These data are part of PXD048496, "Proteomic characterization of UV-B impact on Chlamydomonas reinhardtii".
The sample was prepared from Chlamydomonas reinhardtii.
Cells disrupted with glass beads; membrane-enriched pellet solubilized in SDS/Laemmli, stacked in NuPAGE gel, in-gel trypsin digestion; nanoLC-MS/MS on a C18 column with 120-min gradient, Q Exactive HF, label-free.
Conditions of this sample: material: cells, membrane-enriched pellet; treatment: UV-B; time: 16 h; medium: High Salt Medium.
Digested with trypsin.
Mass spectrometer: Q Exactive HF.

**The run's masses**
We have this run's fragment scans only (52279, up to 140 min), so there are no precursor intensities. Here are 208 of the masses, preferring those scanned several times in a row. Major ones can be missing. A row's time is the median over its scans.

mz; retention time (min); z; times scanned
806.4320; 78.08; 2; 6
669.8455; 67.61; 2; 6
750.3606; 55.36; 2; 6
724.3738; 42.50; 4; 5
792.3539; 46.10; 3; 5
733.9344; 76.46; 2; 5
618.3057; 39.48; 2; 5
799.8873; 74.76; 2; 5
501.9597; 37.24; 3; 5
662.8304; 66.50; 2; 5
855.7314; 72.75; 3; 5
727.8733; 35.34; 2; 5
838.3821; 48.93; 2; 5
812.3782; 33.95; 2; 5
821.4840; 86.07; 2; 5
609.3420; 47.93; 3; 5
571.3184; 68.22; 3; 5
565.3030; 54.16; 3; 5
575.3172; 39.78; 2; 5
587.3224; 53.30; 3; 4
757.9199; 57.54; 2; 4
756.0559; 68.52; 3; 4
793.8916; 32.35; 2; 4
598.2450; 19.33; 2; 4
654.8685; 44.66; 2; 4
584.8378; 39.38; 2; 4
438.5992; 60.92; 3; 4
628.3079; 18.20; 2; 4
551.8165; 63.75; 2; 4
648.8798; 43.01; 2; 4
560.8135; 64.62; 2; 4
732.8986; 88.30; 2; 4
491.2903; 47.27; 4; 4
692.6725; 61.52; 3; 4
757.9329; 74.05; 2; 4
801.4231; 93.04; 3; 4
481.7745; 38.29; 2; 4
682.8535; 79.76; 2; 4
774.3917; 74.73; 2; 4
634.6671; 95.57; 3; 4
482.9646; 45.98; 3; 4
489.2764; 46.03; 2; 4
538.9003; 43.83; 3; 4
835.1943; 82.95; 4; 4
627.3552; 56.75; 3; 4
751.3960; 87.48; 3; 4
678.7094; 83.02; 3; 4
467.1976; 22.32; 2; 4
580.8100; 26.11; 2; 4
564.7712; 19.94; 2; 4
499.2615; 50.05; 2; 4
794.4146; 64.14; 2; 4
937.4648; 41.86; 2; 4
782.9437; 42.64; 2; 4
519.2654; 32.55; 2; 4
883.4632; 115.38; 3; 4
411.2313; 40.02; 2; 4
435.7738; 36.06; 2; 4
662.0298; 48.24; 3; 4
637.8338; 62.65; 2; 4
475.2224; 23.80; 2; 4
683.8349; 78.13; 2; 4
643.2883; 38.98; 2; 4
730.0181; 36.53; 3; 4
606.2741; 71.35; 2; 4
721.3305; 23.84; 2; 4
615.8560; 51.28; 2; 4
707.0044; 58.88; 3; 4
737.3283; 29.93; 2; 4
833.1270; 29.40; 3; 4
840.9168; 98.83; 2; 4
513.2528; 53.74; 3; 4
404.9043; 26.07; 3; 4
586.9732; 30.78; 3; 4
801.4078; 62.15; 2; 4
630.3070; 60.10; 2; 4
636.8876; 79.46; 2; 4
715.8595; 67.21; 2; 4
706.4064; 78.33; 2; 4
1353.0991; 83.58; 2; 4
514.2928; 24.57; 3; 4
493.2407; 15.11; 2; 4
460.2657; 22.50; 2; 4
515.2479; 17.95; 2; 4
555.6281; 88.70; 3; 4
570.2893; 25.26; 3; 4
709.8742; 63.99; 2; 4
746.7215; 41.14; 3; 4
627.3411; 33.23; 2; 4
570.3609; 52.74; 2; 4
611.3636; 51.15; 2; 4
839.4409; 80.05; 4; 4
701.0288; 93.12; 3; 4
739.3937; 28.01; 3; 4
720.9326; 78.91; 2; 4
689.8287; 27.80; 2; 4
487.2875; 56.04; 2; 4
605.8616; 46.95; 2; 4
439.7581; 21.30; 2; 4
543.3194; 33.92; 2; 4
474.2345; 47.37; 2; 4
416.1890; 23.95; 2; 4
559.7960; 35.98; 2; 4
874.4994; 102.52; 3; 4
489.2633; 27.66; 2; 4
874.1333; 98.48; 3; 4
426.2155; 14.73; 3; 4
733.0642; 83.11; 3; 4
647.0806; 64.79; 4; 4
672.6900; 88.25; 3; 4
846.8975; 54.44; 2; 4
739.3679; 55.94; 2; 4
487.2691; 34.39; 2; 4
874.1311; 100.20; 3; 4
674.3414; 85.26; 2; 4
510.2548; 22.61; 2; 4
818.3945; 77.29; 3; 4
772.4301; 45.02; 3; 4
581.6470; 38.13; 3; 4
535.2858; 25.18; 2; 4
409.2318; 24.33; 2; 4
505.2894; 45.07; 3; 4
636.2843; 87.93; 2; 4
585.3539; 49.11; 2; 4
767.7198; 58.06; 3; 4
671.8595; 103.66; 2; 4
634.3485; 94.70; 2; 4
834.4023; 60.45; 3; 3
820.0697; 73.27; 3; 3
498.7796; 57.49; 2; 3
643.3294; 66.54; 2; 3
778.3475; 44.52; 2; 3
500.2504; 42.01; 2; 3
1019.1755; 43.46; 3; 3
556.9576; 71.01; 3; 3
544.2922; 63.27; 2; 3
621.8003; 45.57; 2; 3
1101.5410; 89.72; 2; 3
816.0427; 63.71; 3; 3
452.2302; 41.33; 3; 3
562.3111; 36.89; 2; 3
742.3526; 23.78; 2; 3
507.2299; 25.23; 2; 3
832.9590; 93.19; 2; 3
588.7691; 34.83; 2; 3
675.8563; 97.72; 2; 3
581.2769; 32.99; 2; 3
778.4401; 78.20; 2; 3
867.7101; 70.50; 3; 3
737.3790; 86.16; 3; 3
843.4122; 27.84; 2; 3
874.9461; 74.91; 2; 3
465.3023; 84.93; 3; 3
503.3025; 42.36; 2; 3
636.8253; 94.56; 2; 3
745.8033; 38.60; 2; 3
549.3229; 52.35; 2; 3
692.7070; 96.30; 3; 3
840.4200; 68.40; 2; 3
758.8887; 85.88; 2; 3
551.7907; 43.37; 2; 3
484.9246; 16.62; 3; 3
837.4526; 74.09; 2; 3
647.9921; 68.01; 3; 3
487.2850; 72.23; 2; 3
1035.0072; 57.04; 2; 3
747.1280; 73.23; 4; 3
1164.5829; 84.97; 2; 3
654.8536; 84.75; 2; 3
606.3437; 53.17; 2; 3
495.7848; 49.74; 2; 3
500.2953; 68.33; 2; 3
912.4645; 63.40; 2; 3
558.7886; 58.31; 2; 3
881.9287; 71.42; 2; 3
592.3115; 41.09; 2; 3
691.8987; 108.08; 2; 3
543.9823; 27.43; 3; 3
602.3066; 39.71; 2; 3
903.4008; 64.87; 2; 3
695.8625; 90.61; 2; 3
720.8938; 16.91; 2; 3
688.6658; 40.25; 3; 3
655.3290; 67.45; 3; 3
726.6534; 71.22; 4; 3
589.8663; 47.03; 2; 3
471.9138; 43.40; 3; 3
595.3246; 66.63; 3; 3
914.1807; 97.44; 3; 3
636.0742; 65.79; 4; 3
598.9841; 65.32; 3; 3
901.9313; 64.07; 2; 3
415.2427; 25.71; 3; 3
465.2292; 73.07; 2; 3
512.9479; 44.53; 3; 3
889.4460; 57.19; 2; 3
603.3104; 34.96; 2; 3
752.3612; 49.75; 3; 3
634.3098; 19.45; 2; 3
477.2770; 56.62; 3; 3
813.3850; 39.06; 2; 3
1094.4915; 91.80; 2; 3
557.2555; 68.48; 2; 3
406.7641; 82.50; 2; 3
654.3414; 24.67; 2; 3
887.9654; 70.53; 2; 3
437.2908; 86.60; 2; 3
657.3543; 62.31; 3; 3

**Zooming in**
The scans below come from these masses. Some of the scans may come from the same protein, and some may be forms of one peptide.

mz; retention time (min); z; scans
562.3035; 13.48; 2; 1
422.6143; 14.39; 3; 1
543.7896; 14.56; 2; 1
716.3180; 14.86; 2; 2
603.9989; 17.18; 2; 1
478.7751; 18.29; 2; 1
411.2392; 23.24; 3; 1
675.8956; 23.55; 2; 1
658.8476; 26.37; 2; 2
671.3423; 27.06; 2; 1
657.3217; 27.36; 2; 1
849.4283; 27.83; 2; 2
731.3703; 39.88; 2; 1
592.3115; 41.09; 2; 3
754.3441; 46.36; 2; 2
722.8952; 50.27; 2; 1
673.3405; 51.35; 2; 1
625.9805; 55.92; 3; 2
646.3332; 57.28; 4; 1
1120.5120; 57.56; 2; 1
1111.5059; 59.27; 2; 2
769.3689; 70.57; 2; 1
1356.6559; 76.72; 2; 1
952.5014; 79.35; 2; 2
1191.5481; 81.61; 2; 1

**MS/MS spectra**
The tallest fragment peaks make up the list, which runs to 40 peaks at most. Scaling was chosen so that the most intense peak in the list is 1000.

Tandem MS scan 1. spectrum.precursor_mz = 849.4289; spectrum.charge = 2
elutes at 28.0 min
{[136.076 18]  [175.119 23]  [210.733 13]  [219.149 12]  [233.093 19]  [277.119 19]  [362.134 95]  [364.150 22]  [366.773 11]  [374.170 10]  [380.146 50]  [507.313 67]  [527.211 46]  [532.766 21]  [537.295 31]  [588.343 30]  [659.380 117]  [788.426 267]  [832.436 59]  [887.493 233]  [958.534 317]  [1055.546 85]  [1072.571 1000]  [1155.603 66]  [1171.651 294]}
Best hit: YSEFVNAVEAGKVER (99%)
Source protein: AAA+ ATPase domain-containing protein (CHLRE_12g485800v5, A8IL08)
Ion assignments: [(1072.571, "y10"), (958.534, "y9"), (1171.651, "y11"), (788.426, "y7"), (887.493, "y8"), (659.380, "y6"), (362.134, "b3-H2O"), (1055.546, "y10-NH3"), (380.146, "b3"), (527.211, "b4"), (588.343, "y5"), (175.119, "y1"), (364.150, "SEF internal"), (233.093, "b2-H2O"), (277.119, "EF internal"), (136.076, "immonium Y")]

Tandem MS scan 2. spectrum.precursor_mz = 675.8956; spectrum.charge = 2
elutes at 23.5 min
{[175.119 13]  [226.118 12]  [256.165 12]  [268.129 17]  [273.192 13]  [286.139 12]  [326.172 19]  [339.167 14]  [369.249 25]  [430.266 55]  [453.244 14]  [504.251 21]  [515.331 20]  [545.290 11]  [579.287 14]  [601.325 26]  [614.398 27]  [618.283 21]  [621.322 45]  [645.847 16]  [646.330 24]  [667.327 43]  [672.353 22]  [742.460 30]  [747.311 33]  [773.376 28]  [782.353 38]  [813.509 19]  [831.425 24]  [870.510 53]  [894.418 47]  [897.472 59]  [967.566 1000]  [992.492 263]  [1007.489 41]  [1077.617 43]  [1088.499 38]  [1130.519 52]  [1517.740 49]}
Best hit: LAAQPGAQVVLAGR (99%)
Source protein: Ketoreductase domain-containing protein (CHLRE_01g028600v5, A8HQC2)
Ion assignments: [(967.566, "y10"), (870.510, "y9"), (742.460, "y7"), (614.398, "y6"), (515.331, "y5"), (453.244, "PGAQV internal"), (175.119, "y1"), (256.165, "b3"), (226.118, "QP internal")]

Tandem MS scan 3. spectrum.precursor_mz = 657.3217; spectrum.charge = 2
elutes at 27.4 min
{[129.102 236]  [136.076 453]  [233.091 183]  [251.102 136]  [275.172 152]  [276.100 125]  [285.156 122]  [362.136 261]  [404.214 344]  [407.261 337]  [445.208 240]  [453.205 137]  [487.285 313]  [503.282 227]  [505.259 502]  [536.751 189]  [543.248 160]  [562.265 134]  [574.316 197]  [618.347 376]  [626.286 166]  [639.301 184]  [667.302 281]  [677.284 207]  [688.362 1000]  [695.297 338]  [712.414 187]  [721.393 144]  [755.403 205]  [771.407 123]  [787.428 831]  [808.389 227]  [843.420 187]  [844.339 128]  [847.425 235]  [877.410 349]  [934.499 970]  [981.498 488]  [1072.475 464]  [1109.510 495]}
Compared with scan 1, this peptide measures about 384.21 Da lighter. Shifted by that mass: that scan's y6 to 275.172 (y3 here), y7 to 404.214 (y4 here), y8 to 503.282 (y5 here), y9 to 574.316 (y6 here), y10 to 688.362 (y7 here).
Best hit: YSEFVNAVEAGK (99%)
Source protein: AAA+ ATPase domain-containing protein (CHLRE_12g485800v5, A8IL08)
Ion assignments: [(688.362, "y7"), (934.499, "y9"), (787.428, "y8"), (136.076, "immonium Y"), (404.214, "y4"), (362.136, "b3-H2O"), (129.102, "y1-H2O"), (503.282, "y5"), (574.316, "y6"), (233.091, "b2-H2O"), (626.286, "b5"), (275.172, "y3"), (251.102, "b2"), (285.156, "VNA internal")]

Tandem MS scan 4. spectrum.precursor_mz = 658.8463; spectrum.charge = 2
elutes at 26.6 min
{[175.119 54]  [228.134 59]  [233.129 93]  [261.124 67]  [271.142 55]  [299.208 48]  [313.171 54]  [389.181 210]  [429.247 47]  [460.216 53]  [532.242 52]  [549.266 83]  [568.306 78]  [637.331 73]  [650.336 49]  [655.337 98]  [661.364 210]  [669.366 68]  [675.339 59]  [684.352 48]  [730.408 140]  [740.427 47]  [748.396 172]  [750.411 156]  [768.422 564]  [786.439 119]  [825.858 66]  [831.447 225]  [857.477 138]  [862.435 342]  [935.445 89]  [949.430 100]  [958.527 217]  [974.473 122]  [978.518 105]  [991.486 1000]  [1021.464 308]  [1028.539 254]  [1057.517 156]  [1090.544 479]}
Best hit: KDAPGVSIPYQAA (90%)
Source protein: AAA+ ATPase domain-containing protein (CHLRE_12g485800v5, A8IL08)
Ion assignments: [(768.422, "b8"), (1028.539, "b10"), (389.181, "PYQ internal"), (750.411, "b8-H2O"), (655.337, "b7"), (549.266, "y5"), (568.306, "b6"), (637.331, "b7-H2O"), (271.142, "y3-H2O"), (460.216, "PYQA internal"), (532.242, "y5-NH3"), (650.336, "parent-NH3^2"), (740.427, "a8")]

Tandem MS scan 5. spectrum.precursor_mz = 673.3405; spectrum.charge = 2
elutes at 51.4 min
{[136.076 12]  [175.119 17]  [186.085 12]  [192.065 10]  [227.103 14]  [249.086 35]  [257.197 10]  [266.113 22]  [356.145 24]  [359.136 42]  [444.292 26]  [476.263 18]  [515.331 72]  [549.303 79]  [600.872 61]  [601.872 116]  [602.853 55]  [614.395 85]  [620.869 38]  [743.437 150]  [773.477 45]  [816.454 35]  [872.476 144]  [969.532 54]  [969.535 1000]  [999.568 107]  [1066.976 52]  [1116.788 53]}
Best hit: no peptide assigned

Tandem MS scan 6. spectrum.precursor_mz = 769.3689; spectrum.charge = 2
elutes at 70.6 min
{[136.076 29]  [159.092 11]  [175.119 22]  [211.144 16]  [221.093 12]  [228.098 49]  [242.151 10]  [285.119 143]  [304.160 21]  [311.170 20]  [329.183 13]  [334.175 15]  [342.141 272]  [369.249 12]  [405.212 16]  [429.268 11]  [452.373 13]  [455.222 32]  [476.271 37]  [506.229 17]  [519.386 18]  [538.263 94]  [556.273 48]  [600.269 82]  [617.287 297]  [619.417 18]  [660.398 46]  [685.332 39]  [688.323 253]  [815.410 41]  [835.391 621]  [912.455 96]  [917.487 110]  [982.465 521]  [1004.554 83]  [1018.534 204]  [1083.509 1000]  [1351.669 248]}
Best hit: (+27.99)-GAAGGLTFFAPSEER (85%); else something else (15%)
Source protein: AAA+ ATPase domain-containing protein (CHLRE_12g485800v5, A8IL08)
Ion assignments: [(1083.509, "y9"), (835.391, "y7"), (982.465, "y8"), (617.287, "y5"), (342.141, "b5"), (688.323, "y6"), (285.119, "b4"), (538.263, "b7-H2O"), (600.269, "y5-NH3"), (228.098, "b3"), (556.273, "b7"), (685.332, "b8-H2O"), (455.222, "b6"), (175.119, "y1"), (304.160, "y2"), (329.183, "GGLT internal")]

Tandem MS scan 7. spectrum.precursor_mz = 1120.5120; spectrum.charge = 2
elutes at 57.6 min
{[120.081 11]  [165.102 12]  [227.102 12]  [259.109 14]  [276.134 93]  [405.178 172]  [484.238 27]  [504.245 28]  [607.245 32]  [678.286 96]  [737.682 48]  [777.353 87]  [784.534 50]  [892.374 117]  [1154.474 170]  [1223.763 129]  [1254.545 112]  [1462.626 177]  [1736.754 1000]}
Best hit: FQEVPETGVVFDDVAGC(+57.02)DGAK (90%)
Source protein: AAA+ ATPase domain-containing protein (CHLRE_12g485800v5, A8IL08)
Ion assignments: [(1736.754, "y17"), (405.178, "b3"), (1154.474, "y11"), (892.374, "y9"), (678.286, "y7"), (276.134, "b2"), (777.353, "y8"), (607.245, "y6"), (504.245, "b4"), (484.238, "PETGV internal"), (259.109, "b2-NH3"), (227.102, "PE internal"), (120.081, "immonium F")]

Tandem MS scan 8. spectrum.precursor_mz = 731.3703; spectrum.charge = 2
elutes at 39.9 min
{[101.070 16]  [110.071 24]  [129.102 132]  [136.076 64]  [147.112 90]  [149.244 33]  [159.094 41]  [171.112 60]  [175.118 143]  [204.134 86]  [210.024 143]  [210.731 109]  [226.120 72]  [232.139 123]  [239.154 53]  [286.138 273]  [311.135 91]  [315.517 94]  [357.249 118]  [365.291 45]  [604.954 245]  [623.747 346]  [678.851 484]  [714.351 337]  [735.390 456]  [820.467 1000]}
Best hit: AVDLAEQAFVADGR (90%)
Source protein: anthranilate synthase (CHLRE_06g306601v5, A0A2K3DRC8)
Ion assignments: [(286.138, "b3"), (175.118, "y1"), (232.139, "y2"), (171.112, "b2"), (101.070, "immonium Q")]

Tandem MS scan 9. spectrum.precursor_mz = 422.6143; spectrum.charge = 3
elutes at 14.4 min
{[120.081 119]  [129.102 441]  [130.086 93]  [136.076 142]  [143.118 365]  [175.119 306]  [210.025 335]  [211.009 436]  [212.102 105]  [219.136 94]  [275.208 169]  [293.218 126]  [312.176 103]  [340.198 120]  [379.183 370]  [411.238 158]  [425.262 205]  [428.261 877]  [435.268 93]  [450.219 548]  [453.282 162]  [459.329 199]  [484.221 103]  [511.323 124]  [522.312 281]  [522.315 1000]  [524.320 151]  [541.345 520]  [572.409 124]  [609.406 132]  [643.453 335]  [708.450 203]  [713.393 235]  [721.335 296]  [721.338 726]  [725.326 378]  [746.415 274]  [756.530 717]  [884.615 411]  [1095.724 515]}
Best hit: AVPNKLAIAIKK (99%)
Source protein: Uncharacterized protein (CHLRE_06g272850v5, A8HVP7)
Ion assignments: [(756.530, "y7"), (1095.724, "y10"), (129.102, "y1-H2O"), (884.615, "y8"), (143.118, "a2"), (643.453, "y6"), (459.329, "y4"), (275.208, "y2"), (453.282, "PNKL internal"), (524.320, "PNKLA internal"), (572.409, "y5"), (340.198, "PNK internal"), (130.086, "y1-NH3")]

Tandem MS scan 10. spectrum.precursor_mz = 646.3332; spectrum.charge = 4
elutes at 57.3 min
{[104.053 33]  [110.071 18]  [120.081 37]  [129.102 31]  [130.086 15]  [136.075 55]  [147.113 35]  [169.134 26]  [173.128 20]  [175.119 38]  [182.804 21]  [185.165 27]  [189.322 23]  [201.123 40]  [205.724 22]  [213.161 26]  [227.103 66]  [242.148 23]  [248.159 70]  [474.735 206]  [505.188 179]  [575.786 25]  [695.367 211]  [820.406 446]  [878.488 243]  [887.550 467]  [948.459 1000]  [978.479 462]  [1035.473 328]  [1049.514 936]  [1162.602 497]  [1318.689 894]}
Best hit: LVAYHEAGHALVGALMPEYDPVTK selected as M+1 (90%)
Source protein: AAA+ ATPase domain-containing protein (CHLRE_12g485800v5, A8IL08)
Ion assignments: [(948.459, "y8"), (1049.514, "b10"), (1318.689, "b13"), (1162.602, "b11"), (978.479, "b9"), (695.367, "b14^2"), (474.735, "y8^2"), (248.159, "y2"), (227.103, "PE internal"), (136.075, "immonium Y"), (201.123, "VT internal"), (147.113, "y1"), (104.053, "immonium M"), (129.102, "y1-H2O"), (185.165, "a2"), (213.161, "b2"), (242.148, "GAL internal"), (173.128, "VT-CO internal"), (110.071, "immonium H"), (130.086, "y1-NH3")]

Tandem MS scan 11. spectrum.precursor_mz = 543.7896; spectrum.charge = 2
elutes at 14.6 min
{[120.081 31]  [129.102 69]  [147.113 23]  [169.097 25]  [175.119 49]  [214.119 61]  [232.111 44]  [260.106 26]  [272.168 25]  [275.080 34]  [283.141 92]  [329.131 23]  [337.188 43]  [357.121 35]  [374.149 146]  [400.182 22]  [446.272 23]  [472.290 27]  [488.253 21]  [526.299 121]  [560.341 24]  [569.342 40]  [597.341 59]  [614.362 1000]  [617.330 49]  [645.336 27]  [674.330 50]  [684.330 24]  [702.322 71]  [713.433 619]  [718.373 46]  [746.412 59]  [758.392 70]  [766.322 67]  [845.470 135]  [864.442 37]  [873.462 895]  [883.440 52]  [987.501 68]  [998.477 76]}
Best hit: VNC(+57.02)VAPGLTR (99%)
Source protein: Ketoreductase domain-containing protein (CHLRE_01g028600v5, A8HQC2)
Ion assignments: [(614.362, "y6"), (873.462, "y8"), (713.433, "y7"), (374.149, "b3"), (526.299, "y5-NH3"), (987.501, "y9"), (214.119, "b2"), (597.341, "y6-NH3"), (175.119, "y1"), (232.111, "C(+57.02)V-CO internal"), (357.121, "b3-NH3"), (275.080, "NC(+57.02) internal"), (260.106, "C(+57.02)V internal"), (272.168, "y5^2"), (169.097, "AP internal"), (446.272, "y4")]

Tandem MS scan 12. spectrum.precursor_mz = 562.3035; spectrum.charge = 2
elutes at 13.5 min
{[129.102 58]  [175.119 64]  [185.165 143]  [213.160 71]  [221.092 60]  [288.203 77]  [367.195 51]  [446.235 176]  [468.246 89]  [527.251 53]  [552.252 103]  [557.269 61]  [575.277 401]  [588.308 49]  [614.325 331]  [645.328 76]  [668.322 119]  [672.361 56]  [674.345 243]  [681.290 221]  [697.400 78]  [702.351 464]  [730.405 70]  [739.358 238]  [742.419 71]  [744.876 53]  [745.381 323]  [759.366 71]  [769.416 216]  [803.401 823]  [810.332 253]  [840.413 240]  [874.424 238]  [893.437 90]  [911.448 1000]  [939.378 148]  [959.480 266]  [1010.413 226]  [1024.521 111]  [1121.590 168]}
Best hit: VIATAAETYGK (99%)
Source protein: Ketoreductase domain-containing protein (CHLRE_01g028600v5, A8HQC2)
Ion assignments: [(911.448, "y9"), (959.480, "b10-H2O"), (840.413, "y8"), (739.358, "y7"), (185.165, "a2"), (668.322, "y6"), (1024.521, "y10"), (893.437, "y9-H2O"), (468.246, "y4"), (213.160, "b2"), (129.102, "y1-H2O"), (367.195, "y3")]

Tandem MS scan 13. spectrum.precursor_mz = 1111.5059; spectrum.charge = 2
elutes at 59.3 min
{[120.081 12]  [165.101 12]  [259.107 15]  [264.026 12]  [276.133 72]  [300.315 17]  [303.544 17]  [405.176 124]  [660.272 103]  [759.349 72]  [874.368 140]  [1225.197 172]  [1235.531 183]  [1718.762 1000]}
Best hit: FQEVPETGVVFDDVAGC(+57.02)D(-18.01)GAK (35%); else something else (65%)
Source protein: AAA+ ATPase domain-containing protein (CHLRE_12g485800v5, A8IL08), if the peptide is right
Ion assignments: [(1718.762, "y17"), (1235.531, "y12"), (874.368, "y9"), (405.176, "b3"), (660.272, "y7"), (276.133, "b2"), (759.349, "y8"), (259.107, "b2-NH3"), (120.081, "immonium F")]

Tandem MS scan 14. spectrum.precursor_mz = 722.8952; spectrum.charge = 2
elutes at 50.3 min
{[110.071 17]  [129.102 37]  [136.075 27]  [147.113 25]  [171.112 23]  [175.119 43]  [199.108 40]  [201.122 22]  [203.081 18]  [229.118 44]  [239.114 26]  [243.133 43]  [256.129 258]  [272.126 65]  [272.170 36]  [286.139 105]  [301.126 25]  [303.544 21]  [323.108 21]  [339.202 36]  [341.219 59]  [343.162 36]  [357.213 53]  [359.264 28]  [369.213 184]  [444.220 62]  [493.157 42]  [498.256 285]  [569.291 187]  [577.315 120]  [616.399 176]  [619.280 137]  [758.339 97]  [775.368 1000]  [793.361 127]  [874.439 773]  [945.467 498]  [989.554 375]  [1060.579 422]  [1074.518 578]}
Best hit: IDGVANC(+57.02)VGSIVLK (99%)
Source protein: Ketoreductase domain-containing protein (CHLRE_01g028600v5, A8HQC2)
Ion assignments: [(1060.579, "y10"), (616.399, "y6"), (286.139, "b3"), (229.118, "b2"), (129.102, "y1-H2O"), (359.264, "y3"), (147.113, "y1"), (201.122, "a2")]

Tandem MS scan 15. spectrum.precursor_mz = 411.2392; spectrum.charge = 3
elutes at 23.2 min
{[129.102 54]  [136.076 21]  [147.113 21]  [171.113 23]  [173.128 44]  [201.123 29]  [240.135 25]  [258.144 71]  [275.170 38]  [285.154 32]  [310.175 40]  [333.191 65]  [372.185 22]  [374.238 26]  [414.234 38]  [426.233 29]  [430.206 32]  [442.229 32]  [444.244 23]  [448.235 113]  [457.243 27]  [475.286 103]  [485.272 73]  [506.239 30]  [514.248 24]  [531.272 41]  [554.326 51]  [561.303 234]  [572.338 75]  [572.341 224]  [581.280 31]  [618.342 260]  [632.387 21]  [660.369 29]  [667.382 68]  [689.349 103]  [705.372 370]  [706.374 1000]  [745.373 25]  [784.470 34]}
Best hit: FKGLDVPTVQK (99%)
Source protein: Uncharacterized protein (CHLRE_06g272850v5, A8HVP7)
Ion assignments: [(561.303, "b5"), (572.341, "y5"), (475.286, "y4"), (258.144, "y2-NH3"), (333.191, "b3"), (129.102, "y1-H2O"), (554.326, "y5-H2O"), (414.234, "KGLD internal"), (275.170, "y2"), (660.369, "b6"), (426.233, "PTVQ internal"), (374.238, "y3"), (147.113, "y1")]

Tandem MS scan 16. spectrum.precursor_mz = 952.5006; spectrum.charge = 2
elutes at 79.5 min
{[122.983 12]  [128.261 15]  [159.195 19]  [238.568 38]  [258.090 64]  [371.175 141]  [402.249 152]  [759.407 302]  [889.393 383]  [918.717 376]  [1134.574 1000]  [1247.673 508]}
Best hit: SKAPC(+57.02)IIFIDEIDAVGR (90%)
Source protein: AAA+ ATPase domain-containing protein (CHLRE_12g485800v5, A8IL08)
Ion assignments: [(1134.574, "y10"), (1247.673, "y11"), (759.407, "y7"), (402.249, "y4"), (371.175, "PC(+57.02)I internal"), (258.090, "PC(+57.02) internal")]

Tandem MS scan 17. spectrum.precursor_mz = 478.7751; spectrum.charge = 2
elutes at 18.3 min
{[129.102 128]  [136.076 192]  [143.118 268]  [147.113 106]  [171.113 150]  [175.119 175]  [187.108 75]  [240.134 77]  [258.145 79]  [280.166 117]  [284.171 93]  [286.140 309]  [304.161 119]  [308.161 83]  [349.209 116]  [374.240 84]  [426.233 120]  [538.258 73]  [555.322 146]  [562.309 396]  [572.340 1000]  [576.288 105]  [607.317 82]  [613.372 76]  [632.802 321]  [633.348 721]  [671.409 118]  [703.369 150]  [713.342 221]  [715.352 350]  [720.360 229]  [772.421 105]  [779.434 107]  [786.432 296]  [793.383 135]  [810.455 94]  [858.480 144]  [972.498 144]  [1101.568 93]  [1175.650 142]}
Relative to scan 15, this peptide measures about 275.16 Da lighter. Recurring here: scan 15's y1, y3 and y5. Moved by the same mass: scan 15's b5 to 286.140 (b3 here).
Best hit: GLDVPTVQK (99%)
Source protein: Uncharacterized protein (CHLRE_06g272850v5, A8HVP7)
Ion assignments: [(572.340, "y5"), (286.140, "b3"), (786.432, "y7"), (143.118, "a2"), (171.113, "b2"), (129.102, "y1-H2O"), (426.233, "PTVQ internal"), (671.409, "y6"), (147.113, "y1"), (374.240, "y3"), (258.145, "a3")]

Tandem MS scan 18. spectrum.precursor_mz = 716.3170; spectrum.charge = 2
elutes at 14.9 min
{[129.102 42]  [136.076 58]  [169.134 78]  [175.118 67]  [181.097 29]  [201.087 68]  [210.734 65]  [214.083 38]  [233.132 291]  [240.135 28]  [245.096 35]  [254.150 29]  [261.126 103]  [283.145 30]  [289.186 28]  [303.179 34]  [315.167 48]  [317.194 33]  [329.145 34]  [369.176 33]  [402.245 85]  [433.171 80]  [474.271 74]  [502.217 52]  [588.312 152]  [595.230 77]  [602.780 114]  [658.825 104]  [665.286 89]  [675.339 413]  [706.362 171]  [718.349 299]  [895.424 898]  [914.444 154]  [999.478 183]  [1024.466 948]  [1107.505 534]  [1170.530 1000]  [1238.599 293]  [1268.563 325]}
Best hit: YPM(+15.99)EGYSADVAGR (99%)
Source protein: Squalene monooxygenase (CHLRE_17g734644v5, A0A2K3CR99)
Ion assignments: [(1024.466, "y10"), (895.424, "y9"), (1107.505, "y11-CH4SO"), (675.339, "y7"), (1268.563, "y12"), (233.132, "a2"), (588.312, "y6"), (261.126, "b2"), (402.245, "y4"), (175.118, "y1"), (136.076, "immonium Y"), (245.096, "PM(+15.99) internal"), (303.179, "y3")]

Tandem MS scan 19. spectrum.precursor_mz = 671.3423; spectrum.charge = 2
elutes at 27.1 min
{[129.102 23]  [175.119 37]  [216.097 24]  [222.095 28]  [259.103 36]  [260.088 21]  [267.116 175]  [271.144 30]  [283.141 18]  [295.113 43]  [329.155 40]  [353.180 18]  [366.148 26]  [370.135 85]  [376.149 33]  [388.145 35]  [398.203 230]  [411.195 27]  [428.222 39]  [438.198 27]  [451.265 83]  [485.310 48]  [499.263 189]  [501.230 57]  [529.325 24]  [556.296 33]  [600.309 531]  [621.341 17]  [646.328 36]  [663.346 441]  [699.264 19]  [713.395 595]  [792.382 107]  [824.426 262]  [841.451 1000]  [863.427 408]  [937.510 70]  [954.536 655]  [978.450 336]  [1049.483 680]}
Best hit: DGSQLQLTAVD(-18.01)GR (85%); else something else (15%)
Source protein: AAA+ ATPase domain-containing protein (CHLRE_12g485800v5, A8IL08)
Ion assignments: [(841.451, "y8"), (954.536, "y9"), (713.395, "y7"), (600.309, "y6"), (824.426, "y8-NH3"), (499.263, "y5"), (370.135, "b4-H2O"), (937.510, "y9-NH3"), (501.230, "b5"), (329.155, "y3"), (428.222, "y4"), (175.119, "y1"), (388.145, "b4"), (411.195, "y4-NH3"), (216.097, "SQ internal"), (260.088, "b3")]

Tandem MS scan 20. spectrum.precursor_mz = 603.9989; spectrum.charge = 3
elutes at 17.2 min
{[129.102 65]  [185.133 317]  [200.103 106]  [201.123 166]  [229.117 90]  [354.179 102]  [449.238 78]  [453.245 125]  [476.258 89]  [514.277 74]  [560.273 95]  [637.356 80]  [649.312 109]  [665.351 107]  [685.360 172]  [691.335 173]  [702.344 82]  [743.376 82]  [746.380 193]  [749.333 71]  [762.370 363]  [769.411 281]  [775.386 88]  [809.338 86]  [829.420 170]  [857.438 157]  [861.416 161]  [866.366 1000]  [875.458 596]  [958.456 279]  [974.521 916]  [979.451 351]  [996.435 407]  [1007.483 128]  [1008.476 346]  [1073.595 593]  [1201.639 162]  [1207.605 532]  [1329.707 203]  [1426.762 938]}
Compared with scan 2, the neutral mass is about 459.20 Da heavier. Shifted by that mass: that scan's y5 to 974.521 (y9 here), y6 to 1073.595 (y10 here), y7 to 1201.639 (y11 here), y9 to 1329.707 (y13 here), y10 to 1426.762 (y14 here).
Best hit: LAAQPGAQVVLAGRDESK (90%)
Source protein: Ketoreductase domain-containing protein (CHLRE_01g028600v5, A8HQC2)
Ion assignments: [(1426.762, "y14"), (974.521, "y9"), (875.458, "y8"), (1073.595, "y10"), (762.370, "y7"), (1329.707, "y13"), (691.335, "y6"), (1201.639, "y11"), (857.438, "y8-H2O"), (453.245, "PGAQV internal"), (665.351, "y13^2"), (200.103, "AQ internal"), (354.179, "AQPG internal"), (129.102, "y1-H2O")]
Likely co-fragmented peptide: DILGC(+57.02)AETGSGK (2+, m/z 604.28): b2 229.117, y7 649.312, y8 809.338, y9 866.366, y10 979.451

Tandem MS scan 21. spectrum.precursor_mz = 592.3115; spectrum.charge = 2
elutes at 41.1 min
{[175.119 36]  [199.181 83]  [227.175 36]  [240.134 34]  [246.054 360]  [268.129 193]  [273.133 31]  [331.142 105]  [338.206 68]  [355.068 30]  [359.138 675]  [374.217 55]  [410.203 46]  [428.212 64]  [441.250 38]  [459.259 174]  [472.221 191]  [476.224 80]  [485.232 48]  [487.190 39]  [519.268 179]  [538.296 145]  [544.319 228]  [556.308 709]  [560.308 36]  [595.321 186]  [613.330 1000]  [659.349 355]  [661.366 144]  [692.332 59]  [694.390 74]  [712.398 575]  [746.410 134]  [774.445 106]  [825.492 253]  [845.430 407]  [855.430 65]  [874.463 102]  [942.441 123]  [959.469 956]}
Best hit: (+27.99)-GC(+57.02)LLVGPPGTGK (90%)
Source protein: AAA+ ATPase domain-containing protein (CHLRE_12g485800v5, A8IL08)
Ion assignments: [(613.330, "y7"), (556.308, "y6"), (359.138, "b3"), (712.398, "y8"), (246.054, "b2"), (472.221, "b4"), (595.321, "y7-H2O"), (459.259, "y5"), (538.296, "y6-H2O"), (331.142, "a3"), (199.181, "LL-CO internal"), (694.390, "y8-H2O"), (410.203, "PPGTG internal"), (441.250, "y5-H2O"), (227.175, "LL internal")]

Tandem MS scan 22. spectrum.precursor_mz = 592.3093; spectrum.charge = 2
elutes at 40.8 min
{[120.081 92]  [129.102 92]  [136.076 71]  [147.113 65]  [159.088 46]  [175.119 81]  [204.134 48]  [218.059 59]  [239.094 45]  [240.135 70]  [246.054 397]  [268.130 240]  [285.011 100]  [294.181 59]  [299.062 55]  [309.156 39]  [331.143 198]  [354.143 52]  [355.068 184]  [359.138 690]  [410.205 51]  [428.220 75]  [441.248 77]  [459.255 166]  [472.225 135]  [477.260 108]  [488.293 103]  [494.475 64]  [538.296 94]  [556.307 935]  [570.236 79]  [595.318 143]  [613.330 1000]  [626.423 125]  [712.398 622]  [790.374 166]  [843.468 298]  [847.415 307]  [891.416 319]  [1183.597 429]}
Same precursor as scan 21 and at about the same time. Recurring here: scan 21's b2, b3, b4, y5, y6, y7 and y8.
Best hit: (+27.99)-GC(+57.02)LLVGPPGTGK (90%)
Source protein: AAA+ ATPase domain-containing protein (CHLRE_12g485800v5, A8IL08)
Ion assignments: [(613.330, "y7"), (556.307, "y6"), (359.138, "b3"), (712.398, "y8"), (246.054, "b2"), (331.143, "a3"), (459.255, "y5"), (595.318, "y7-H2O"), (472.225, "b4"), (538.296, "y6-H2O"), (129.102, "y1-H2O"), (441.248, "y5-H2O"), (147.113, "y1"), (218.059, "a2"), (410.205, "PPGTG internal"), (204.134, "y2"), (309.156, "GPPG internal")]

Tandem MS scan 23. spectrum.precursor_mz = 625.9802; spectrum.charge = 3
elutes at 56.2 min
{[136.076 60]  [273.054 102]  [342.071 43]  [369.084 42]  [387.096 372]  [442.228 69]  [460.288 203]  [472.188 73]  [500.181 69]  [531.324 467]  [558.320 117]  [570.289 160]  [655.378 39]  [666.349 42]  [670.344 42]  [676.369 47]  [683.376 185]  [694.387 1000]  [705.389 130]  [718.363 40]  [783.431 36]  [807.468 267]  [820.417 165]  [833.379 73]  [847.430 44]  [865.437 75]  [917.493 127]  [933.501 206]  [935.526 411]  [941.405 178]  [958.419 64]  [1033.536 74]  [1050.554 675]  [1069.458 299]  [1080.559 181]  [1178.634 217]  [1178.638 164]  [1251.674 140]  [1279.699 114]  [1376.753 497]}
Best hit: C(+39.99)ENLPTKDQLYATIAR (75%); else something else (25%)
Source protein: Uncharacterized protein (CHLRE_06g272850v5, A8HVP7), if the peptide is right
Ion assignments: [(694.387, "y6"), (1050.554, "y9"), (1376.753, "y12"), (531.324, "y5"), (935.526, "y8"), (387.096, "b3"), (1069.458, "b9"), (807.468, "y7"), (460.288, "y4"), (683.376, "PTKDQL internal"), (941.405, "b8"), (570.289, "PTKDQ internal"), (1279.699, "y11"), (273.054, "b2"), (1033.536, "y9-NH3"), (472.188, "a4"), (500.181, "b4"), (442.228, "PTKD internal"), (136.076, "immonium Y"), (676.369, "y6-H2O"), (369.084, "b3-H2O")]

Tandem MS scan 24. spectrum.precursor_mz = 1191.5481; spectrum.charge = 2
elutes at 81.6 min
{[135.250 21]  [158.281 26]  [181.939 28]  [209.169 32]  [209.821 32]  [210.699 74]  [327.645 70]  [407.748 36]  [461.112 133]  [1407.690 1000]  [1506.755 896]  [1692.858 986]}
Best hit: GC(+57.02)TGENAWVFVNEEEIAETVK (60%); else something else (40%)
Source protein: Uncharacterized protein (CHLRE_06g272850v5, A8HVP7), if the peptide is right
Ion assignments: [(1407.690, "y12"), (1692.858, "y14"), (1506.755, "y13")]

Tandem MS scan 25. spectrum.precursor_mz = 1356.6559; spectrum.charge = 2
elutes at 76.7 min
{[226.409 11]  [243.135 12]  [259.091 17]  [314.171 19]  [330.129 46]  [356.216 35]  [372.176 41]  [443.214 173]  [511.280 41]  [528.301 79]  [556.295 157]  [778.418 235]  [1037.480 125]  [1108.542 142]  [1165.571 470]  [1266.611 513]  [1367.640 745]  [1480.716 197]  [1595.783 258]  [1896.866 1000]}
Best hit: IAEELIFGEDDITTGASGDFQQVTR (90%)
Source protein: AAA+ ATPase domain-containing protein (CHLRE_12g485800v5, A8IL08)
Ion assignments: [(1896.866, "y18"), (1367.640, "y13"), (1266.611, "y12"), (1165.571, "y11"), (1595.783, "y15"), (778.418, "y6"), (1480.716, "y14"), (443.214, "b4"), (556.295, "b5"), (1108.542, "y10"), (528.301, "a5"), (330.129, "AEE internal"), (372.176, "EEL internal"), (356.216, "ELI internal"), (314.171, "b3"), (259.091, "EE internal"), (243.135, "EL internal")]

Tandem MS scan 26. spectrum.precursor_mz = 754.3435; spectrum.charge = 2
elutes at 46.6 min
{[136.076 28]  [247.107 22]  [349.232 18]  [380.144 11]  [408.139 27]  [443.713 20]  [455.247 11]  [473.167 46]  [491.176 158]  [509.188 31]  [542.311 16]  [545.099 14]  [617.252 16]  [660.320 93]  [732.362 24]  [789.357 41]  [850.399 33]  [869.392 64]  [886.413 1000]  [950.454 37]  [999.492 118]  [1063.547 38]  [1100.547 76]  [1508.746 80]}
Best hit: (+27.99)-SEYTLPEGNQWR (40%); else something else (60%)
Source protein: AAA+ ATPase domain-containing protein (CHLRE_12g485800v5, A8IL08), if the peptide is right
Ion assignments: [(886.413, "y7"), (491.176, "b4-H2O"), (999.492, "y8"), (660.320, "y5"), (1100.547, "y9"), (869.392, "y7-NH3"), (789.357, "y6"), (509.188, "b4"), (136.076, "immonium Y"), (408.139, "b3"), (443.713, "y7^2"), (380.144, "a3")]

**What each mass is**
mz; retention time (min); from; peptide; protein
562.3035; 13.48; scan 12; VIATAAETYGK; Ketoreductase domain-containing protein (A8HQC2)
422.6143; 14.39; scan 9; AVPNKLAIAIKK; Uncharacterized protein (A8HVP7)
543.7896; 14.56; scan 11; VNC(+57.02)VAPGLTR; Ketoreductase domain-containing protein (A8HQC2)
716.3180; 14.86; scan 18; YPM(+15.99)EGYSADVAGR; Squalene monooxygenase (A0A2K3CR99)
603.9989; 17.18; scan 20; LAAQPGAQVVLAGRDESK; Ketoreductase domain-containing protein (A8HQC2)
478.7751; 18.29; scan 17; GLDVPTVQK; Uncharacterized protein (A8HVP7)
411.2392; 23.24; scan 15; FKGLDVPTVQK; Uncharacterized protein (A8HVP7)
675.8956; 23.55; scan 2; LAAQPGAQVVLAGR; Ketoreductase domain-containing protein (A8HQC2)
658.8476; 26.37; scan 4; KDAPGVSIPYQAA; AAA+ ATPase domain-containing protein (A8IL08)
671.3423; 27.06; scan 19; DGSQLQLTAVD(-18.01)GR; AAA+ ATPase domain-containing protein (A8IL08)
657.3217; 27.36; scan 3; YSEFVNAVEAGK; AAA+ ATPase domain-containing protein (A8IL08)
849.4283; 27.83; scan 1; YSEFVNAVEAGKVER; AAA+ ATPase domain-containing protein (A8IL08)
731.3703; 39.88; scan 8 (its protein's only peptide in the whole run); AVDLAEQAFVADGR; anthranilate synthase (A0A2K3DRC8) (rests on one peptide)
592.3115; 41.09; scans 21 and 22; (+27.99)-GC(+57.02)LLVGPPGTGK; AAA+ ATPase domain-containing protein (A8IL08)
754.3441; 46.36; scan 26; (+27.99)-SEYTLPEGNQWR (only a guess); AAA+ ATPase domain-containing protein (A8IL08), if the peptide is right
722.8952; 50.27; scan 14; IDGVANC(+57.02)VGSIVLK; Ketoreductase domain-containing protein (A8HQC2)
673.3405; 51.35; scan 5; unknown; -
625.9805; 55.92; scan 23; C(+39.99)ENLPTKDQLYATIAR (uncertain); Uncharacterized protein (A8HVP7), if the peptide is right
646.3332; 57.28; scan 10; LVAYHEAGHALVGALMPEYDPVTK selected as M+1; AAA+ ATPase domain-containing protein (A8IL08)
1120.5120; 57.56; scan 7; FQEVPETGVVFDDVAGC(+57.02)DGAK; AAA+ ATPase domain-containing protein (A8IL08)
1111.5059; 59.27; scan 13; FQEVPETGVVFDDVAGC(+57.02)D(-18.01)GAK (only a guess); AAA+ ATPase domain-containing protein (A8IL08), if the peptide is right
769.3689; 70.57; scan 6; (+27.99)-GAAGGLTFFAPSEER; AAA+ ATPase domain-containing protein (A8IL08)
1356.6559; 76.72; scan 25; IAEELIFGEDDITTGASGDFQQVTR; AAA+ ATPase domain-containing protein (A8IL08)
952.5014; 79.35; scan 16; SKAPC(+57.02)IIFIDEIDAVGR; AAA+ ATPase domain-containing protein (A8IL08)
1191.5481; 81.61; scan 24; GC(+57.02)TGENAWVFVNEEEIAETVK (uncertain); Uncharacterized protein (A8HVP7), if the peptide is right

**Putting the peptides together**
- Scans 1, 3, 4, 6, 7, 10, 16, 19, 21, 22 and 25: 10 peptides of AAA+ ATPase domain-containing protein (CHLRE_12g485800v5, A8IL08). These scans cover residues 133-147, 153-165, 249-269, 295-306, 350-366, 518-541, 548-562, 585-609 and 715-727 of its 727 residues. Scans 13 and 26 may belong here too.
- Scans 2, 11, 12, 14 and 20: 5 peptides of Ketoreductase domain-containing protein (CHLRE_01g028600v5, A8HQC2). These scans cover residues 36-53, 84-108 and 191-200 of its 264 residues.
- Scans 9, 15 and 17: 3 peptides of Uncharacterized protein (CHLRE_06g272850v5, A8HVP7). These scans cover residues 63-73 and 206-217 of its 235 residues. Scans 23 and 24 may belong here too.